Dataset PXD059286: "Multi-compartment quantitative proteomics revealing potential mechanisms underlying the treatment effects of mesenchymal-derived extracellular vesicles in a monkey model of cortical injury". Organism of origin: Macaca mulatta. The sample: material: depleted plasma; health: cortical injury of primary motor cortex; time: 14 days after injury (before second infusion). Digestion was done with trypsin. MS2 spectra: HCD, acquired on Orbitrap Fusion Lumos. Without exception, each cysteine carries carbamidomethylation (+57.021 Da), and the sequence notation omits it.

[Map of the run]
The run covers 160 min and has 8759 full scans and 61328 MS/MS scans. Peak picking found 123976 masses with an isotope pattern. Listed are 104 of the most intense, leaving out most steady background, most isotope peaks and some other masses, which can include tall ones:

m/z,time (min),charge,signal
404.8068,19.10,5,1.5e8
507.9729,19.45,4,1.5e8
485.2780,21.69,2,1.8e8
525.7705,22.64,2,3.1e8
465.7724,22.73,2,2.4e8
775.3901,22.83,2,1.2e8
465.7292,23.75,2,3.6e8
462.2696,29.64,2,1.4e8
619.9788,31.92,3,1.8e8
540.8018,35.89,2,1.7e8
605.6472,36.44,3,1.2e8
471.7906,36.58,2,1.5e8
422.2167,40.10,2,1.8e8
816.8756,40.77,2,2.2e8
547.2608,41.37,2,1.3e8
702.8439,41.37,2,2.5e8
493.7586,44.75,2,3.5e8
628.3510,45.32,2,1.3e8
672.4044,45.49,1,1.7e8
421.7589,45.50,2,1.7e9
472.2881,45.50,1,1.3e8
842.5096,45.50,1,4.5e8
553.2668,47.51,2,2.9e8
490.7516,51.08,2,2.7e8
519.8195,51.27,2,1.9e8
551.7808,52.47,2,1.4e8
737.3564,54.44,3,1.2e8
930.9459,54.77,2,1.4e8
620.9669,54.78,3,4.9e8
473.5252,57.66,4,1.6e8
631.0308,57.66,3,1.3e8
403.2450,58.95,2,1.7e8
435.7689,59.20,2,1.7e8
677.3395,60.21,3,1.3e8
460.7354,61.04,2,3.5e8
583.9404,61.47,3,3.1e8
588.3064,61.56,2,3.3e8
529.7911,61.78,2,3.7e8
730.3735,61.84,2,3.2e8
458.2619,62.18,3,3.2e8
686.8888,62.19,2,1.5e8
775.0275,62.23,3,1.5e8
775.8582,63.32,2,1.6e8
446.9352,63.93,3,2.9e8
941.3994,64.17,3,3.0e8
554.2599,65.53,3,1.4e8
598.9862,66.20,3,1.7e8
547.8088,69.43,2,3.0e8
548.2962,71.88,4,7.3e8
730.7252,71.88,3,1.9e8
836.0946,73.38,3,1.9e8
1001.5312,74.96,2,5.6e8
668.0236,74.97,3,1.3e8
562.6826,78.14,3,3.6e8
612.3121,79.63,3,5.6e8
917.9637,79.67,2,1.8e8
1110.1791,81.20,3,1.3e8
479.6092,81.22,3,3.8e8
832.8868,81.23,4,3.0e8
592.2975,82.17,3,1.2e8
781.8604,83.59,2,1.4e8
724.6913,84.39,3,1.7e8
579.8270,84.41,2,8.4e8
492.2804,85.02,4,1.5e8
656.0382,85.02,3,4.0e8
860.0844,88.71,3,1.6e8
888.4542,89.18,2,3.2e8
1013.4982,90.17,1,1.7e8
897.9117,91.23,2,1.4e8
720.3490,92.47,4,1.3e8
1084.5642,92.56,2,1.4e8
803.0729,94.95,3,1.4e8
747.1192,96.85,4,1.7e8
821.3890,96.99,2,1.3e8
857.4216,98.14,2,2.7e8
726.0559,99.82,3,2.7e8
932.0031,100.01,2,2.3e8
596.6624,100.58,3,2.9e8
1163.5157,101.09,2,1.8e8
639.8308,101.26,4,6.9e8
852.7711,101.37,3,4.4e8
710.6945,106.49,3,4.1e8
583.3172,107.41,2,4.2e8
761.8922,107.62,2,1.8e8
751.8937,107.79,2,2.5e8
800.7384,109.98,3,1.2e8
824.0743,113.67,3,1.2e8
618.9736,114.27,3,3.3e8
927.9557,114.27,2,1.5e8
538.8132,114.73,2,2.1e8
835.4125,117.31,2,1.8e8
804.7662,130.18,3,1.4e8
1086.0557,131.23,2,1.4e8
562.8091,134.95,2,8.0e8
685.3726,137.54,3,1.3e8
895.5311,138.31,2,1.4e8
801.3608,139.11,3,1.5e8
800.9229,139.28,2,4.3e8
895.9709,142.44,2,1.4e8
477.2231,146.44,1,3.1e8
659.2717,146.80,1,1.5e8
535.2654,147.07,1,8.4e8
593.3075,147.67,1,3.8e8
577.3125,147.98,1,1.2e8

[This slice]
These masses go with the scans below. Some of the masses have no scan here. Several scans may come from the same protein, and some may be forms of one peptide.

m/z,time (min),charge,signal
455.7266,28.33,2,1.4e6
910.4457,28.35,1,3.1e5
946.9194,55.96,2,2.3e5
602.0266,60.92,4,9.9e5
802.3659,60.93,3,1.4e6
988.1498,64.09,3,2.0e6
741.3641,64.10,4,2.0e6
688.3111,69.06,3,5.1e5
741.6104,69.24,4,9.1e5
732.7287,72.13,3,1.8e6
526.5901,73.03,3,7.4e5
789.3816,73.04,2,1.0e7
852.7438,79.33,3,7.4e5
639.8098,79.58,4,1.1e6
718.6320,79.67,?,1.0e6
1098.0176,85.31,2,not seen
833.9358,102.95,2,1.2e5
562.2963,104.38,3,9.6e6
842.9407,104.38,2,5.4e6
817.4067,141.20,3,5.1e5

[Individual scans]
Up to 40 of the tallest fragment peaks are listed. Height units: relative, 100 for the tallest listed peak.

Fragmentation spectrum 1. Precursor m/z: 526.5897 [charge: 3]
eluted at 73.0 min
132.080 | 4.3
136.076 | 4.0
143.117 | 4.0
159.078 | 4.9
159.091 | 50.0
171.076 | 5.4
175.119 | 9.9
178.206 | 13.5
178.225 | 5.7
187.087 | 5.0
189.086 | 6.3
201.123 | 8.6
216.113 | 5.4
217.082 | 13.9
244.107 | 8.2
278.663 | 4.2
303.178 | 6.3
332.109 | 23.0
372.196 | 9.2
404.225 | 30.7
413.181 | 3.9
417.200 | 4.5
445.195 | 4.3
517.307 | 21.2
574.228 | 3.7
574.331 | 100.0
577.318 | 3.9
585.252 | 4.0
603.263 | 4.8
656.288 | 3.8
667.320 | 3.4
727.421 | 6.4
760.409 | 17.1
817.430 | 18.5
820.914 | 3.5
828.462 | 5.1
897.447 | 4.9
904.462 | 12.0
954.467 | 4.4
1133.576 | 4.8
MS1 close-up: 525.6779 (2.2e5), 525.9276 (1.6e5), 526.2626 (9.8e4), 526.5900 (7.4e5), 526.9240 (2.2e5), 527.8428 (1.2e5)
Putative peptide: TDDIGTASGWGLTQR
Match probability: 99%
Source protein: Mannan-binding lectin serine protease 2 (MASP2, F6SW75)
Peak identities:
int. GT	159.078
imm(W)	159.091
y1	175.119
a2	189.086
int. GW-CO	216.113
b2	217.082
int. GW	244.107
y5-H2O(2+)	278.663
y2	303.178
b3	332.109
y6-NH3(2+)	372.196
y3	404.225
a4	417.200
b4	445.195
y4	517.307
y5	574.331
b6-H2O	585.252
b6	603.263
b7-H2O	656.288
y6	760.409
y7	817.430
y8	904.462
y11	1133.576

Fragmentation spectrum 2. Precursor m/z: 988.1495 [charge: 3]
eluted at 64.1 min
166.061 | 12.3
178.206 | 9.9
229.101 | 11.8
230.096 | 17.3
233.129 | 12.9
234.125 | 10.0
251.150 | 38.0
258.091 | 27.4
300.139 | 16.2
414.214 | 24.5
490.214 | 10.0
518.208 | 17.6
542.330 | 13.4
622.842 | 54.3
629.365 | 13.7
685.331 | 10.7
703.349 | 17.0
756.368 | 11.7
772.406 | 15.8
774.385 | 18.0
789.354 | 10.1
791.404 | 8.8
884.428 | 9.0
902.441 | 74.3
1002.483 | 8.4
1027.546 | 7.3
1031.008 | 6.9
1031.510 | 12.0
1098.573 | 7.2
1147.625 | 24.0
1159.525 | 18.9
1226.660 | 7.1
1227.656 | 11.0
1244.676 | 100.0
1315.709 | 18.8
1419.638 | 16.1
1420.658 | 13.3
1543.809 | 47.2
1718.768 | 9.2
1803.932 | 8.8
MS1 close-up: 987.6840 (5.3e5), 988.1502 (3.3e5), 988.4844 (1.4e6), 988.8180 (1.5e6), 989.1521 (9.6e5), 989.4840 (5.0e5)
Putative peptide: IHYTSTAQPCPYPMAPPNGHLSPVQAK
Match probability: 90%
Source protein: Mannan-binding lectin serine protease 2 (MASP2, F6SW75)
Peak identities:
int. PM	229.101
int. PC-CO	230.096
b2	251.150
int. PC	258.091
int. PMA	300.139
b3	414.214
int. PCPY	518.208
y5	542.330
y12(2+)	622.842
y6	629.365
b6-H2O	685.331
b6	703.349
b7-H2O	756.368
y15(2+)	772.406
b7	774.385
b8-H2O	884.428
b8	902.441
y19(2+)	1031.008
y19(2+) isotope	1031.510
y11	1147.625
b10	1159.525
y12-H2O	1226.660
y12-NH3	1227.656
y12	1244.676
y13	1315.709
b12	1419.638
y15	1543.809
b15	1718.768
y17	1803.932

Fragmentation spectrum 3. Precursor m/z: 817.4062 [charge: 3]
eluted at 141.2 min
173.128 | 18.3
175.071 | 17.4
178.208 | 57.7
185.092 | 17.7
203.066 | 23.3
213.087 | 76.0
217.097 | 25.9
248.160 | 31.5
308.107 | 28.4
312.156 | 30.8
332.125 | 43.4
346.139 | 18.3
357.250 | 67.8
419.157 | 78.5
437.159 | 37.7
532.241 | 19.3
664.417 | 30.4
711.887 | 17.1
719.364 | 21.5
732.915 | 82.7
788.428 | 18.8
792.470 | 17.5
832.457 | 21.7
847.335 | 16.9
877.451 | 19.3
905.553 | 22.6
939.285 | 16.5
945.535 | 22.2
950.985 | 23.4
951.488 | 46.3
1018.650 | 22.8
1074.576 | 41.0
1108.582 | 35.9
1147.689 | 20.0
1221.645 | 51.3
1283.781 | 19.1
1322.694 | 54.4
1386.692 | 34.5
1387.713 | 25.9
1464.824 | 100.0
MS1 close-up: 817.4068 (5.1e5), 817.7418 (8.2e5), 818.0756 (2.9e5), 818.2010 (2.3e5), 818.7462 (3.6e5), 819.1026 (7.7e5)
Putative peptide: DSFSIFCEPGYELLQGHLPLK
Match probability: 99%
Source protein: Mannan-binding lectin serine protease 2 (MASP2, F6SW75)
Peak identities:
a2	175.071
b2	203.066
int. FC	308.107
b3-H2O	332.125
y3	357.250
b4-H2O	419.157
b4	437.159
b5-H2O	532.241
y6	664.417
y13(2+)	732.915
y14-H2O(2+)	788.428
y7	792.470
y15(2+)	877.451
y8	905.553
y16(2+)	950.985
y16(2+) isotope	951.488
y9	1018.650
y10	1147.689
y13	1464.824

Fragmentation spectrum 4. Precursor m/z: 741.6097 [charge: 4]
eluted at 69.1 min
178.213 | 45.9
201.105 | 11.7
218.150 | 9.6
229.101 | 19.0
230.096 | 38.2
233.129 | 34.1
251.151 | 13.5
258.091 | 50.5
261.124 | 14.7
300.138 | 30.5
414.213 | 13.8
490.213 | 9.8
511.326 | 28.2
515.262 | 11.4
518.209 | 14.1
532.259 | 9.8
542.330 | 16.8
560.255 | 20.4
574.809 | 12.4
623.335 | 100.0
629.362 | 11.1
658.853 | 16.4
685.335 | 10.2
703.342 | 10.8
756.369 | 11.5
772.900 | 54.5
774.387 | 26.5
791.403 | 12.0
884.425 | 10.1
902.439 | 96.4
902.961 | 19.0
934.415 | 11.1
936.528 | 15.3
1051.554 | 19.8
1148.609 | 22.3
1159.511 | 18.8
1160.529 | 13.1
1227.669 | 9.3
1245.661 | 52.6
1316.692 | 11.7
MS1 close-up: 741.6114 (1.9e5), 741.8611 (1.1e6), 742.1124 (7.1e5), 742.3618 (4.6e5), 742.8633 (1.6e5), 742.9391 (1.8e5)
Compared with scan 2, the neutral mass is about 0.98 Da heavier. Recurring here: scan 2's b2, b3, b6, b7, b8, y5 and y6. Moved by the same mass, divided by the ion's charge: that scan's y11 to 1148.609, y12 to 1245.661, y12(2+) to 623.335, y13 to 1316.692, y15(2+) to 772.900.
Putative peptide: IHYTSTAQPCPYPMAPPN(deam)GHLSPVQAK
Match probability: 98%
Source protein: Mannan-binding lectin serine protease 2 (MASP2, F6SW75)
Peak identities:
int. PM-CO	201.105
y2	218.150
int. PM	229.101
int. PC-CO	230.096
int. PY-CO	233.129
b2	251.151
int. PC	258.091
int. PY	261.124
int. PMA	300.138
b3	414.213
b4	515.262
int. PCPY	518.209
y5	542.330
int. PYPMA	560.255
y11(2+)	574.809
y12(2+)	623.335
y6	629.362
y13(2+)	658.853
b6-H2O	685.335
b6	703.342
b7-H2O	756.369
y15(2+)	772.900
b7	774.387
b8-H2O	884.425
b8	902.439
y17(2+)	902.961
y9	936.528
y10	1051.554
y11	1148.609
y12	1245.661
y13	1316.692

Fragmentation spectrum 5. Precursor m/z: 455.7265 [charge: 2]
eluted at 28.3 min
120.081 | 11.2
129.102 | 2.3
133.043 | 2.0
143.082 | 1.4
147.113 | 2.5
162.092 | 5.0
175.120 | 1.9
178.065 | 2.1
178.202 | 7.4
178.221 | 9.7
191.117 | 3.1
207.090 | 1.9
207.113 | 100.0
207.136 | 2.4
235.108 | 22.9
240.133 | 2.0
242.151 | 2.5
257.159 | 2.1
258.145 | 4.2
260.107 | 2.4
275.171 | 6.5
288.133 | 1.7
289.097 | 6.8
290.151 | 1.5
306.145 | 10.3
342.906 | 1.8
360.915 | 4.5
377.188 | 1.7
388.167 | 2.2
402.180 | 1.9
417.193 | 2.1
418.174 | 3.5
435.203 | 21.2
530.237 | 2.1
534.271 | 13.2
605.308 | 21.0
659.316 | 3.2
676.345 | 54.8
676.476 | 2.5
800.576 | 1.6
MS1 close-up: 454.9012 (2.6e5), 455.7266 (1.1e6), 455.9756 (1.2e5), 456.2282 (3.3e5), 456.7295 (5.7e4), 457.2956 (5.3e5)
Putative peptide: SFAAVCQK
Match probability: 99%
Source protein: Mannan-binding lectin serine protease 2 (MASP2, F6SW75)
Peak identities:
imm(F)	120.081
y1-H2O	129.102
imm(C(cam))	133.043
int. AA	143.082
y1	147.113
a2	207.113
b2	235.108
int. AAV	242.151
y2-H2O	257.159
y2-NH3	258.145
int. VC	260.107
y2	275.171
b3-H2O	288.133
int. CQ	289.097
int. FAA	290.151
b3	306.145
int. VCQ	388.167
int. AAVC	402.180
y3-H2O	417.193
y3-NH3	418.174
y3	435.203
y4	534.271
y5	605.308
y6-NH3	659.316
y6	676.345

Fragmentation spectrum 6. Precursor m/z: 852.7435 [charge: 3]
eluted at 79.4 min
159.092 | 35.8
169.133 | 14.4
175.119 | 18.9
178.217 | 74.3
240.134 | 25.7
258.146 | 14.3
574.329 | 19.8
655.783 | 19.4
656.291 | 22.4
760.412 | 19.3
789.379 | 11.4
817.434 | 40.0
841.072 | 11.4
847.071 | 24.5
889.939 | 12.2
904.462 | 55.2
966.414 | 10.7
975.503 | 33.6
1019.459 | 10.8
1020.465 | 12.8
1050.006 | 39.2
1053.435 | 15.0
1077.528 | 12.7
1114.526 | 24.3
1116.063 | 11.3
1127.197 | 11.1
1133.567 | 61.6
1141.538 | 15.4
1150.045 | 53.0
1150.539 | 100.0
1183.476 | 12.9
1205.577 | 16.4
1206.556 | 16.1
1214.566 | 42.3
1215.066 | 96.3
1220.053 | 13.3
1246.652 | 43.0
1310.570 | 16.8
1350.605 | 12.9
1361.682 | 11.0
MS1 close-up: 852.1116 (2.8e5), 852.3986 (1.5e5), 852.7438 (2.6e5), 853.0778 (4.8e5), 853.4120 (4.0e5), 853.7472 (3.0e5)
Compared with scan 1, this peptide measures about 978.46 Da heavier. Shared peaks include that scan's y1, y5, y6, y7, y8 and y11. Shifted by that mass: that scan's b3 to 1310.570 (b11 here).
Putative peptide: KEAESFMRTDDIGTASGWGLTQR
Match probability: 99%
Source protein: Mannan-binding lectin serine protease 2 (MASP2, F6SW75)
Peak identities:
imm(W)	159.092
y1	175.119
b2-H2O	240.134
b2	258.146
y5	574.329
b11(2+)	655.783
b11(2+) isotope	656.291
y6	760.412
y15(2+)	789.379
y7	817.434
parent-NH3(3+)	847.071
y8	904.462
y9	975.503
b19(2+)	1020.465
y19(2+)	1050.006
y20(2+)	1114.526
y11	1133.567
y21-NH3(2+)	1141.538
y21(2+)	1150.045
y21(2+) isotope	1150.539
y22(2+)	1214.566
y22(2+) isotope	1215.066
y12	1246.652
b11	1310.570
y13	1361.682

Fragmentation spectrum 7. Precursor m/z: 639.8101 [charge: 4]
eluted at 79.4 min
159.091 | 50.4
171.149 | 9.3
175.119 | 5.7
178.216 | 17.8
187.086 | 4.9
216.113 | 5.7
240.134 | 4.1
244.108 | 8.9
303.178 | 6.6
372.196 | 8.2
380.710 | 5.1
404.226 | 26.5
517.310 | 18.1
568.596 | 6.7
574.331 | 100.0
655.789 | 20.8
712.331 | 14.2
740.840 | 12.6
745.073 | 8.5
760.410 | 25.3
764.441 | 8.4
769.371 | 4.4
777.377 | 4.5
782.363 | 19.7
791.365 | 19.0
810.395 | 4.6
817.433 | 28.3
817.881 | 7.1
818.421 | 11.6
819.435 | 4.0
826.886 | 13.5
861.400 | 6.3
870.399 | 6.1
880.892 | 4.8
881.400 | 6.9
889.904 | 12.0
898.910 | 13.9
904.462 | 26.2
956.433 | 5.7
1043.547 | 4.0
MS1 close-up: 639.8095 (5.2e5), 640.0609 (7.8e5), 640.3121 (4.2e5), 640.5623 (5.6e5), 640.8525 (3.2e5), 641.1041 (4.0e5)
The same neutral mass as scan 6, in a different charge state and at about the same time. Shared peaks include that scan's b11(2+), y1, y5, y6, y7 and y8.
Putative peptide: KEAESFMRTDDIGTASGWGLTQR
Match probability: 99%
Source protein: Mannan-binding lectin serine protease 2 (MASP2, F6SW75)
Peak identities:
imm(W)	159.091
y1	175.119
int. GW-CO	216.113
b2-H2O	240.134
int. GW	244.108
y2	303.178
y6-NH3(2+)	372.196
y6(2+)	380.710
y3	404.226
y4	517.310
y5	574.331
b11(2+)	655.789
b12(2+)	712.331
b13(2+)	740.840
y6	760.410
b14-H2O(2+)	782.363
b14(2+)	791.365
y7	817.433
b15-H2O(2+)	817.881
b15(2+)	826.886
b16-H2O(2+)	861.400
b16(2+)	870.399
b17-H2O(2+)	889.904
b17(2+)	898.910
y8	904.462

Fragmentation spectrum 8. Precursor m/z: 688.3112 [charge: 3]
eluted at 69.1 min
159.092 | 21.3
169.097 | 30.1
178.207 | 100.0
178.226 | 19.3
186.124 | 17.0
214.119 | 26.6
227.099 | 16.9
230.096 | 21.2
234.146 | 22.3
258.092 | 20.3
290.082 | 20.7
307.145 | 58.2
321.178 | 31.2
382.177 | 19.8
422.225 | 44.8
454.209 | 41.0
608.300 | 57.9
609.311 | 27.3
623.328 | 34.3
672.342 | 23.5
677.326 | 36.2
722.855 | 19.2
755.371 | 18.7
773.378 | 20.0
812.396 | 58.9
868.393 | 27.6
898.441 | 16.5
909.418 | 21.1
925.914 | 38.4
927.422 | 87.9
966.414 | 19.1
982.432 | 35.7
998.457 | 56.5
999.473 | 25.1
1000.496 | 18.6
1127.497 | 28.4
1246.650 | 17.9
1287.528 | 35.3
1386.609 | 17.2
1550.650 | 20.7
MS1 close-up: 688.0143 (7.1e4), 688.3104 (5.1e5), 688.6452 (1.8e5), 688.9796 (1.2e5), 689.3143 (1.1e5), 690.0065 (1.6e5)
Putative peptide: VNDGKYVCEADGFWTSSK
Match probability: 99%
Source protein: Mannan-binding lectin serine protease 2 (MASP2, F6SW75)
Peak identities:
imm(W)	159.092
a2	186.124
b2	214.119
y2	234.146
int. CE	290.082
y3	321.178
y4	422.225
y5	608.300
b6	677.326
y6	755.371
y7	812.396
y8-H2O	909.418
y8	927.422
y17(2+)	982.432
y9	998.457
y10	1127.497
y11	1287.528
y12	1386.609

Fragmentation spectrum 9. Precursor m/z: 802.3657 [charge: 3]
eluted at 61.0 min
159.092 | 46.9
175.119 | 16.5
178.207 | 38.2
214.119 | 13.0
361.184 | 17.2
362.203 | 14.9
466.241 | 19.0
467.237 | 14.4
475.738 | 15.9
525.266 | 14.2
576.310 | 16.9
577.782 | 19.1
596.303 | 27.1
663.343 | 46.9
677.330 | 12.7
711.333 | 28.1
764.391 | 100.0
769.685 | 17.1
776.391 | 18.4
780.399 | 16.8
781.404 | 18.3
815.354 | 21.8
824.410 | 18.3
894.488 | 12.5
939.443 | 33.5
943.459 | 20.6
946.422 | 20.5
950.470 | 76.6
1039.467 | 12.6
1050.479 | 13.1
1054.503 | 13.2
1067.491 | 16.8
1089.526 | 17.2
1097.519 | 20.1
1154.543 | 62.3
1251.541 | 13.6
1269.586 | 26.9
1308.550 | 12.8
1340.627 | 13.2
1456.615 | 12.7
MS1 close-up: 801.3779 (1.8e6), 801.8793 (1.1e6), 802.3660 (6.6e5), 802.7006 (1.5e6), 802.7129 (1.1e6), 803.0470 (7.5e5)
Against scan 8, this peptide measures about 342.16 Da heavier. Shared peaks include that scan's b2 and b6. Shifted by that mass: scan 8's y2 to 576.310 (y5 here), y3 to 663.343 (y6 here), y4 to 764.391 (y7 here), y5 to 950.470 (y8 here), y8 to 1269.586 (y11 here).
Putative peptide: VNDGKYVCEADGFWTSSKGER
Match probability: 99%
Source protein: Mannan-binding lectin serine protease 2 (MASP2, F6SW75)
Peak identities:
imm(W)	159.092
y1	175.119
b2	214.119
y3	361.184
y8(2+)	475.738
y5	576.310
y10(2+)	577.782
y6	663.343
b6	677.330
y7	764.391
b7	776.391
y14(2+)	815.354
y16(2+)	946.422
y8	950.470
b11	1251.541
y11	1269.586
b12	1308.550
y12	1340.627

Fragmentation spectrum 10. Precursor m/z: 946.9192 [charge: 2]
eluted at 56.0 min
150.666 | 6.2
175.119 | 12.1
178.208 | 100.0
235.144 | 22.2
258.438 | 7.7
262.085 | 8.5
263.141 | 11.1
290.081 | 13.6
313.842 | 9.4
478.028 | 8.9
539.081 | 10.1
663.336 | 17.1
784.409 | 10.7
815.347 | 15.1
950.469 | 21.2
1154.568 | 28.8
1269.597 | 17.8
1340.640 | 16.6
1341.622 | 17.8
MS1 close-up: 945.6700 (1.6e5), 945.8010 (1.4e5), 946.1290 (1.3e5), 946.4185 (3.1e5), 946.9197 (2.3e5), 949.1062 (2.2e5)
Putative peptide: YVCEADGFWTSSKGER with an M+1 precursor
Match probability: 90%
Source protein: Mannan-binding lectin serine protease 2 (MASP2, F6SW75)
Peak identities:
y1	175.119
a2	235.144
int. CE-CO	262.085
b2	263.141
int. CE	290.081
y6	663.336
y14(2+)	815.347
y8	950.469
y10	1154.568
y11	1269.597
y12	1340.640

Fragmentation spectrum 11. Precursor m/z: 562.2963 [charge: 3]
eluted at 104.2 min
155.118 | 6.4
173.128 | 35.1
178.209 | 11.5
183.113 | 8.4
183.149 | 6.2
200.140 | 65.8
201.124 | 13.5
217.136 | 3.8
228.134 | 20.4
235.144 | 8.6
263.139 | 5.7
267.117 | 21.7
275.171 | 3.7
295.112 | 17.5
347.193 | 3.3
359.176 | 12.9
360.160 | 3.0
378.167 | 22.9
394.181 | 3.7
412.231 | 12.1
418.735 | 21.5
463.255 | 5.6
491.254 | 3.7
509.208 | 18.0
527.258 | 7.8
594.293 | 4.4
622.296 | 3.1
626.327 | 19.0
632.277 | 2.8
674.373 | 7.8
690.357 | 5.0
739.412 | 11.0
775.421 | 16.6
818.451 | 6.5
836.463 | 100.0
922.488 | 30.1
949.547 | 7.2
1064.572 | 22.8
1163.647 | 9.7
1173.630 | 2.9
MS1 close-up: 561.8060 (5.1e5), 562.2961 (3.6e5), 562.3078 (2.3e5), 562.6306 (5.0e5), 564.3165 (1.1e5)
Putative peptide: NLMYVDIPIVDHQK
Match probability: 99%
Source protein: Mannan-binding lectin serine protease 2 (MASP2, F6SW75)
Peak identities:
a2	200.140
b2	228.134
int. YV-CO	235.144
int. YV	263.139
int. MY-CO	267.117
y2	275.171
int. MY	295.112
b3	359.176
int. YVD	378.167
int. MYV	394.181
y3	412.231
y7(2+)	418.735
int. YVDI	491.254
int. MYVD	509.208
y4	527.258
y5	626.327
int. PIVDHQ	690.357
y6	739.412
y7-H2O	818.451
y7	836.463
y8	949.547
y9	1064.572
y10	1163.647
Apparently also in the isolation window: SLFTDLVAEK, charge 2, m/z 561.81; its peaks: b2 201.124, y3 347.193, y6 674.373, y7 775.421, y8 922.488

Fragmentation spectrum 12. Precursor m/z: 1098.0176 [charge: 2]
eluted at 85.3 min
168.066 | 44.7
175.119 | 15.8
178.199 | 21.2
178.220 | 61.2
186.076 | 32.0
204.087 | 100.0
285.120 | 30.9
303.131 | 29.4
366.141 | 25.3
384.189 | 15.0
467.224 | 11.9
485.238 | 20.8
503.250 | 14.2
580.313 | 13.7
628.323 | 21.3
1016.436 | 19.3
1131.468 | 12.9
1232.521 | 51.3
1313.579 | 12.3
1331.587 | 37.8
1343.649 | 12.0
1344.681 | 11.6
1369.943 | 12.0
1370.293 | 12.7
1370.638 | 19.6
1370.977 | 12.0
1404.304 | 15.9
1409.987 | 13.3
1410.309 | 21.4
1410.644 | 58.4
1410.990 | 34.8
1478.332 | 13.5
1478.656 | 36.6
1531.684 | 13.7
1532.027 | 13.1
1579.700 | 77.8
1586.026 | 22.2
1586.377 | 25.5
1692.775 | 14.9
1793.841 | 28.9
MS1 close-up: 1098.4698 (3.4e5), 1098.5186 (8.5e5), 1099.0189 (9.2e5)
Putative peptide: SNTVTITFVTDESGDHTGWK
Match probability: 99%
Source protein: Mannan-binding lectin serine protease 2 (MASP2, F6SW75)
Peak identities:
b3-H2O	285.120
b3	303.131
b4-H2O	384.189
b5-H2O	485.238
b5	503.250
y5	628.323
y9	1016.436
y10	1131.468
y11	1232.521
y12-H2O	1313.579
y12	1331.587
y13	1478.656
y14	1579.700
y15	1692.775
y16	1793.841

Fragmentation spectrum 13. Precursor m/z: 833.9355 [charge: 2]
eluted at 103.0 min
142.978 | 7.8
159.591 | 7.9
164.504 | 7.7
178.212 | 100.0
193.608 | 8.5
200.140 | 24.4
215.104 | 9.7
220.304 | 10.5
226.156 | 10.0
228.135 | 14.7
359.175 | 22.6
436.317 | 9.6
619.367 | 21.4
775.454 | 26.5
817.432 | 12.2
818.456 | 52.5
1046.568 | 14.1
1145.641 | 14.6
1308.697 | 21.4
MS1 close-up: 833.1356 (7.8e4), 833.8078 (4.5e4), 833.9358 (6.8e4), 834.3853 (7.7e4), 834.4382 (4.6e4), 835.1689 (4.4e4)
Putative peptide: NLMYVDIPIVD(-h2o)HQK
Match probability: 35%
Source protein: Mannan-binding lectin serine protease 2 (MASP2, F6SW75), if the peptide is right
Peak identities:
a2	200.140
int. VD	215.104
b2	228.135
b3	359.175
y7	818.456
y9	1046.568
y10	1145.641
y11	1308.697

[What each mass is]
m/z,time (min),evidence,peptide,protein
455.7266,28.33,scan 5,SFAAVCQK,MASP2
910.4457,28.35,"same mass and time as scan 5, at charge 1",SFAAVCQK,MASP2
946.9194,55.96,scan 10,YVCEADGFWTSSKGER with an M+1 precursor,MASP2
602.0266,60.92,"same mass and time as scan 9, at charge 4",VNDGKYVCEADGFWTSSKGER,MASP2
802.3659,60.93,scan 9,VNDGKYVCEADGFWTSSKGER,MASP2
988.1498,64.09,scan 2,IHYTSTAQPCPYPMAPPNGHLSPVQAK,MASP2
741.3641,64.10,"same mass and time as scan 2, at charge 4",IHYTSTAQPCPYPMAPPNGHLSPVQAK,MASP2
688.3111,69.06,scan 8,VNDGKYVCEADGFWTSSK,MASP2
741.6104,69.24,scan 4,IHYTSTAQPCPYPMAPPN(deam)GHLSPVQAK,MASP2
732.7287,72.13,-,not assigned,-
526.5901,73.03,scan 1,TDDIGTASGWGLTQR,MASP2
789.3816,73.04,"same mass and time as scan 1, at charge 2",TDDIGTASGWGLTQR,MASP2
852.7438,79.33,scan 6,KEAESFMRTDDIGTASGWGLTQR,MASP2
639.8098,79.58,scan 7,KEAESFMRTDDIGTASGWGLTQR,MASP2
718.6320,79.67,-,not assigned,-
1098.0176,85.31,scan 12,SNTVTITFVTDESGDHTGWK,MASP2
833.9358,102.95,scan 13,NLMYVDIPIVD(-h2o)HQK (only a guess),"MASP2, if the peptide is right"
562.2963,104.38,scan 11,NLMYVDIPIVDHQK,MASP2
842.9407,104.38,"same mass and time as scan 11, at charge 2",NLMYVDIPIVDHQK,MASP2
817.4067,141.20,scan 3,DSFSIFCEPGYELLQGHLPLK,MASP2

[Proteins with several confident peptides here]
- Scans 1, 2, 3, 4, 5, 6, 7, 8, 9, 10, 11 and 12: 10 peptides of Mannan-binding lectin serine protease 2 (MASP2, F6SW75). These scans cover residues 271-317, 322-350, 405-425, 556-578 and 584-597 of its 686 residues. Scan 13 may belong here too.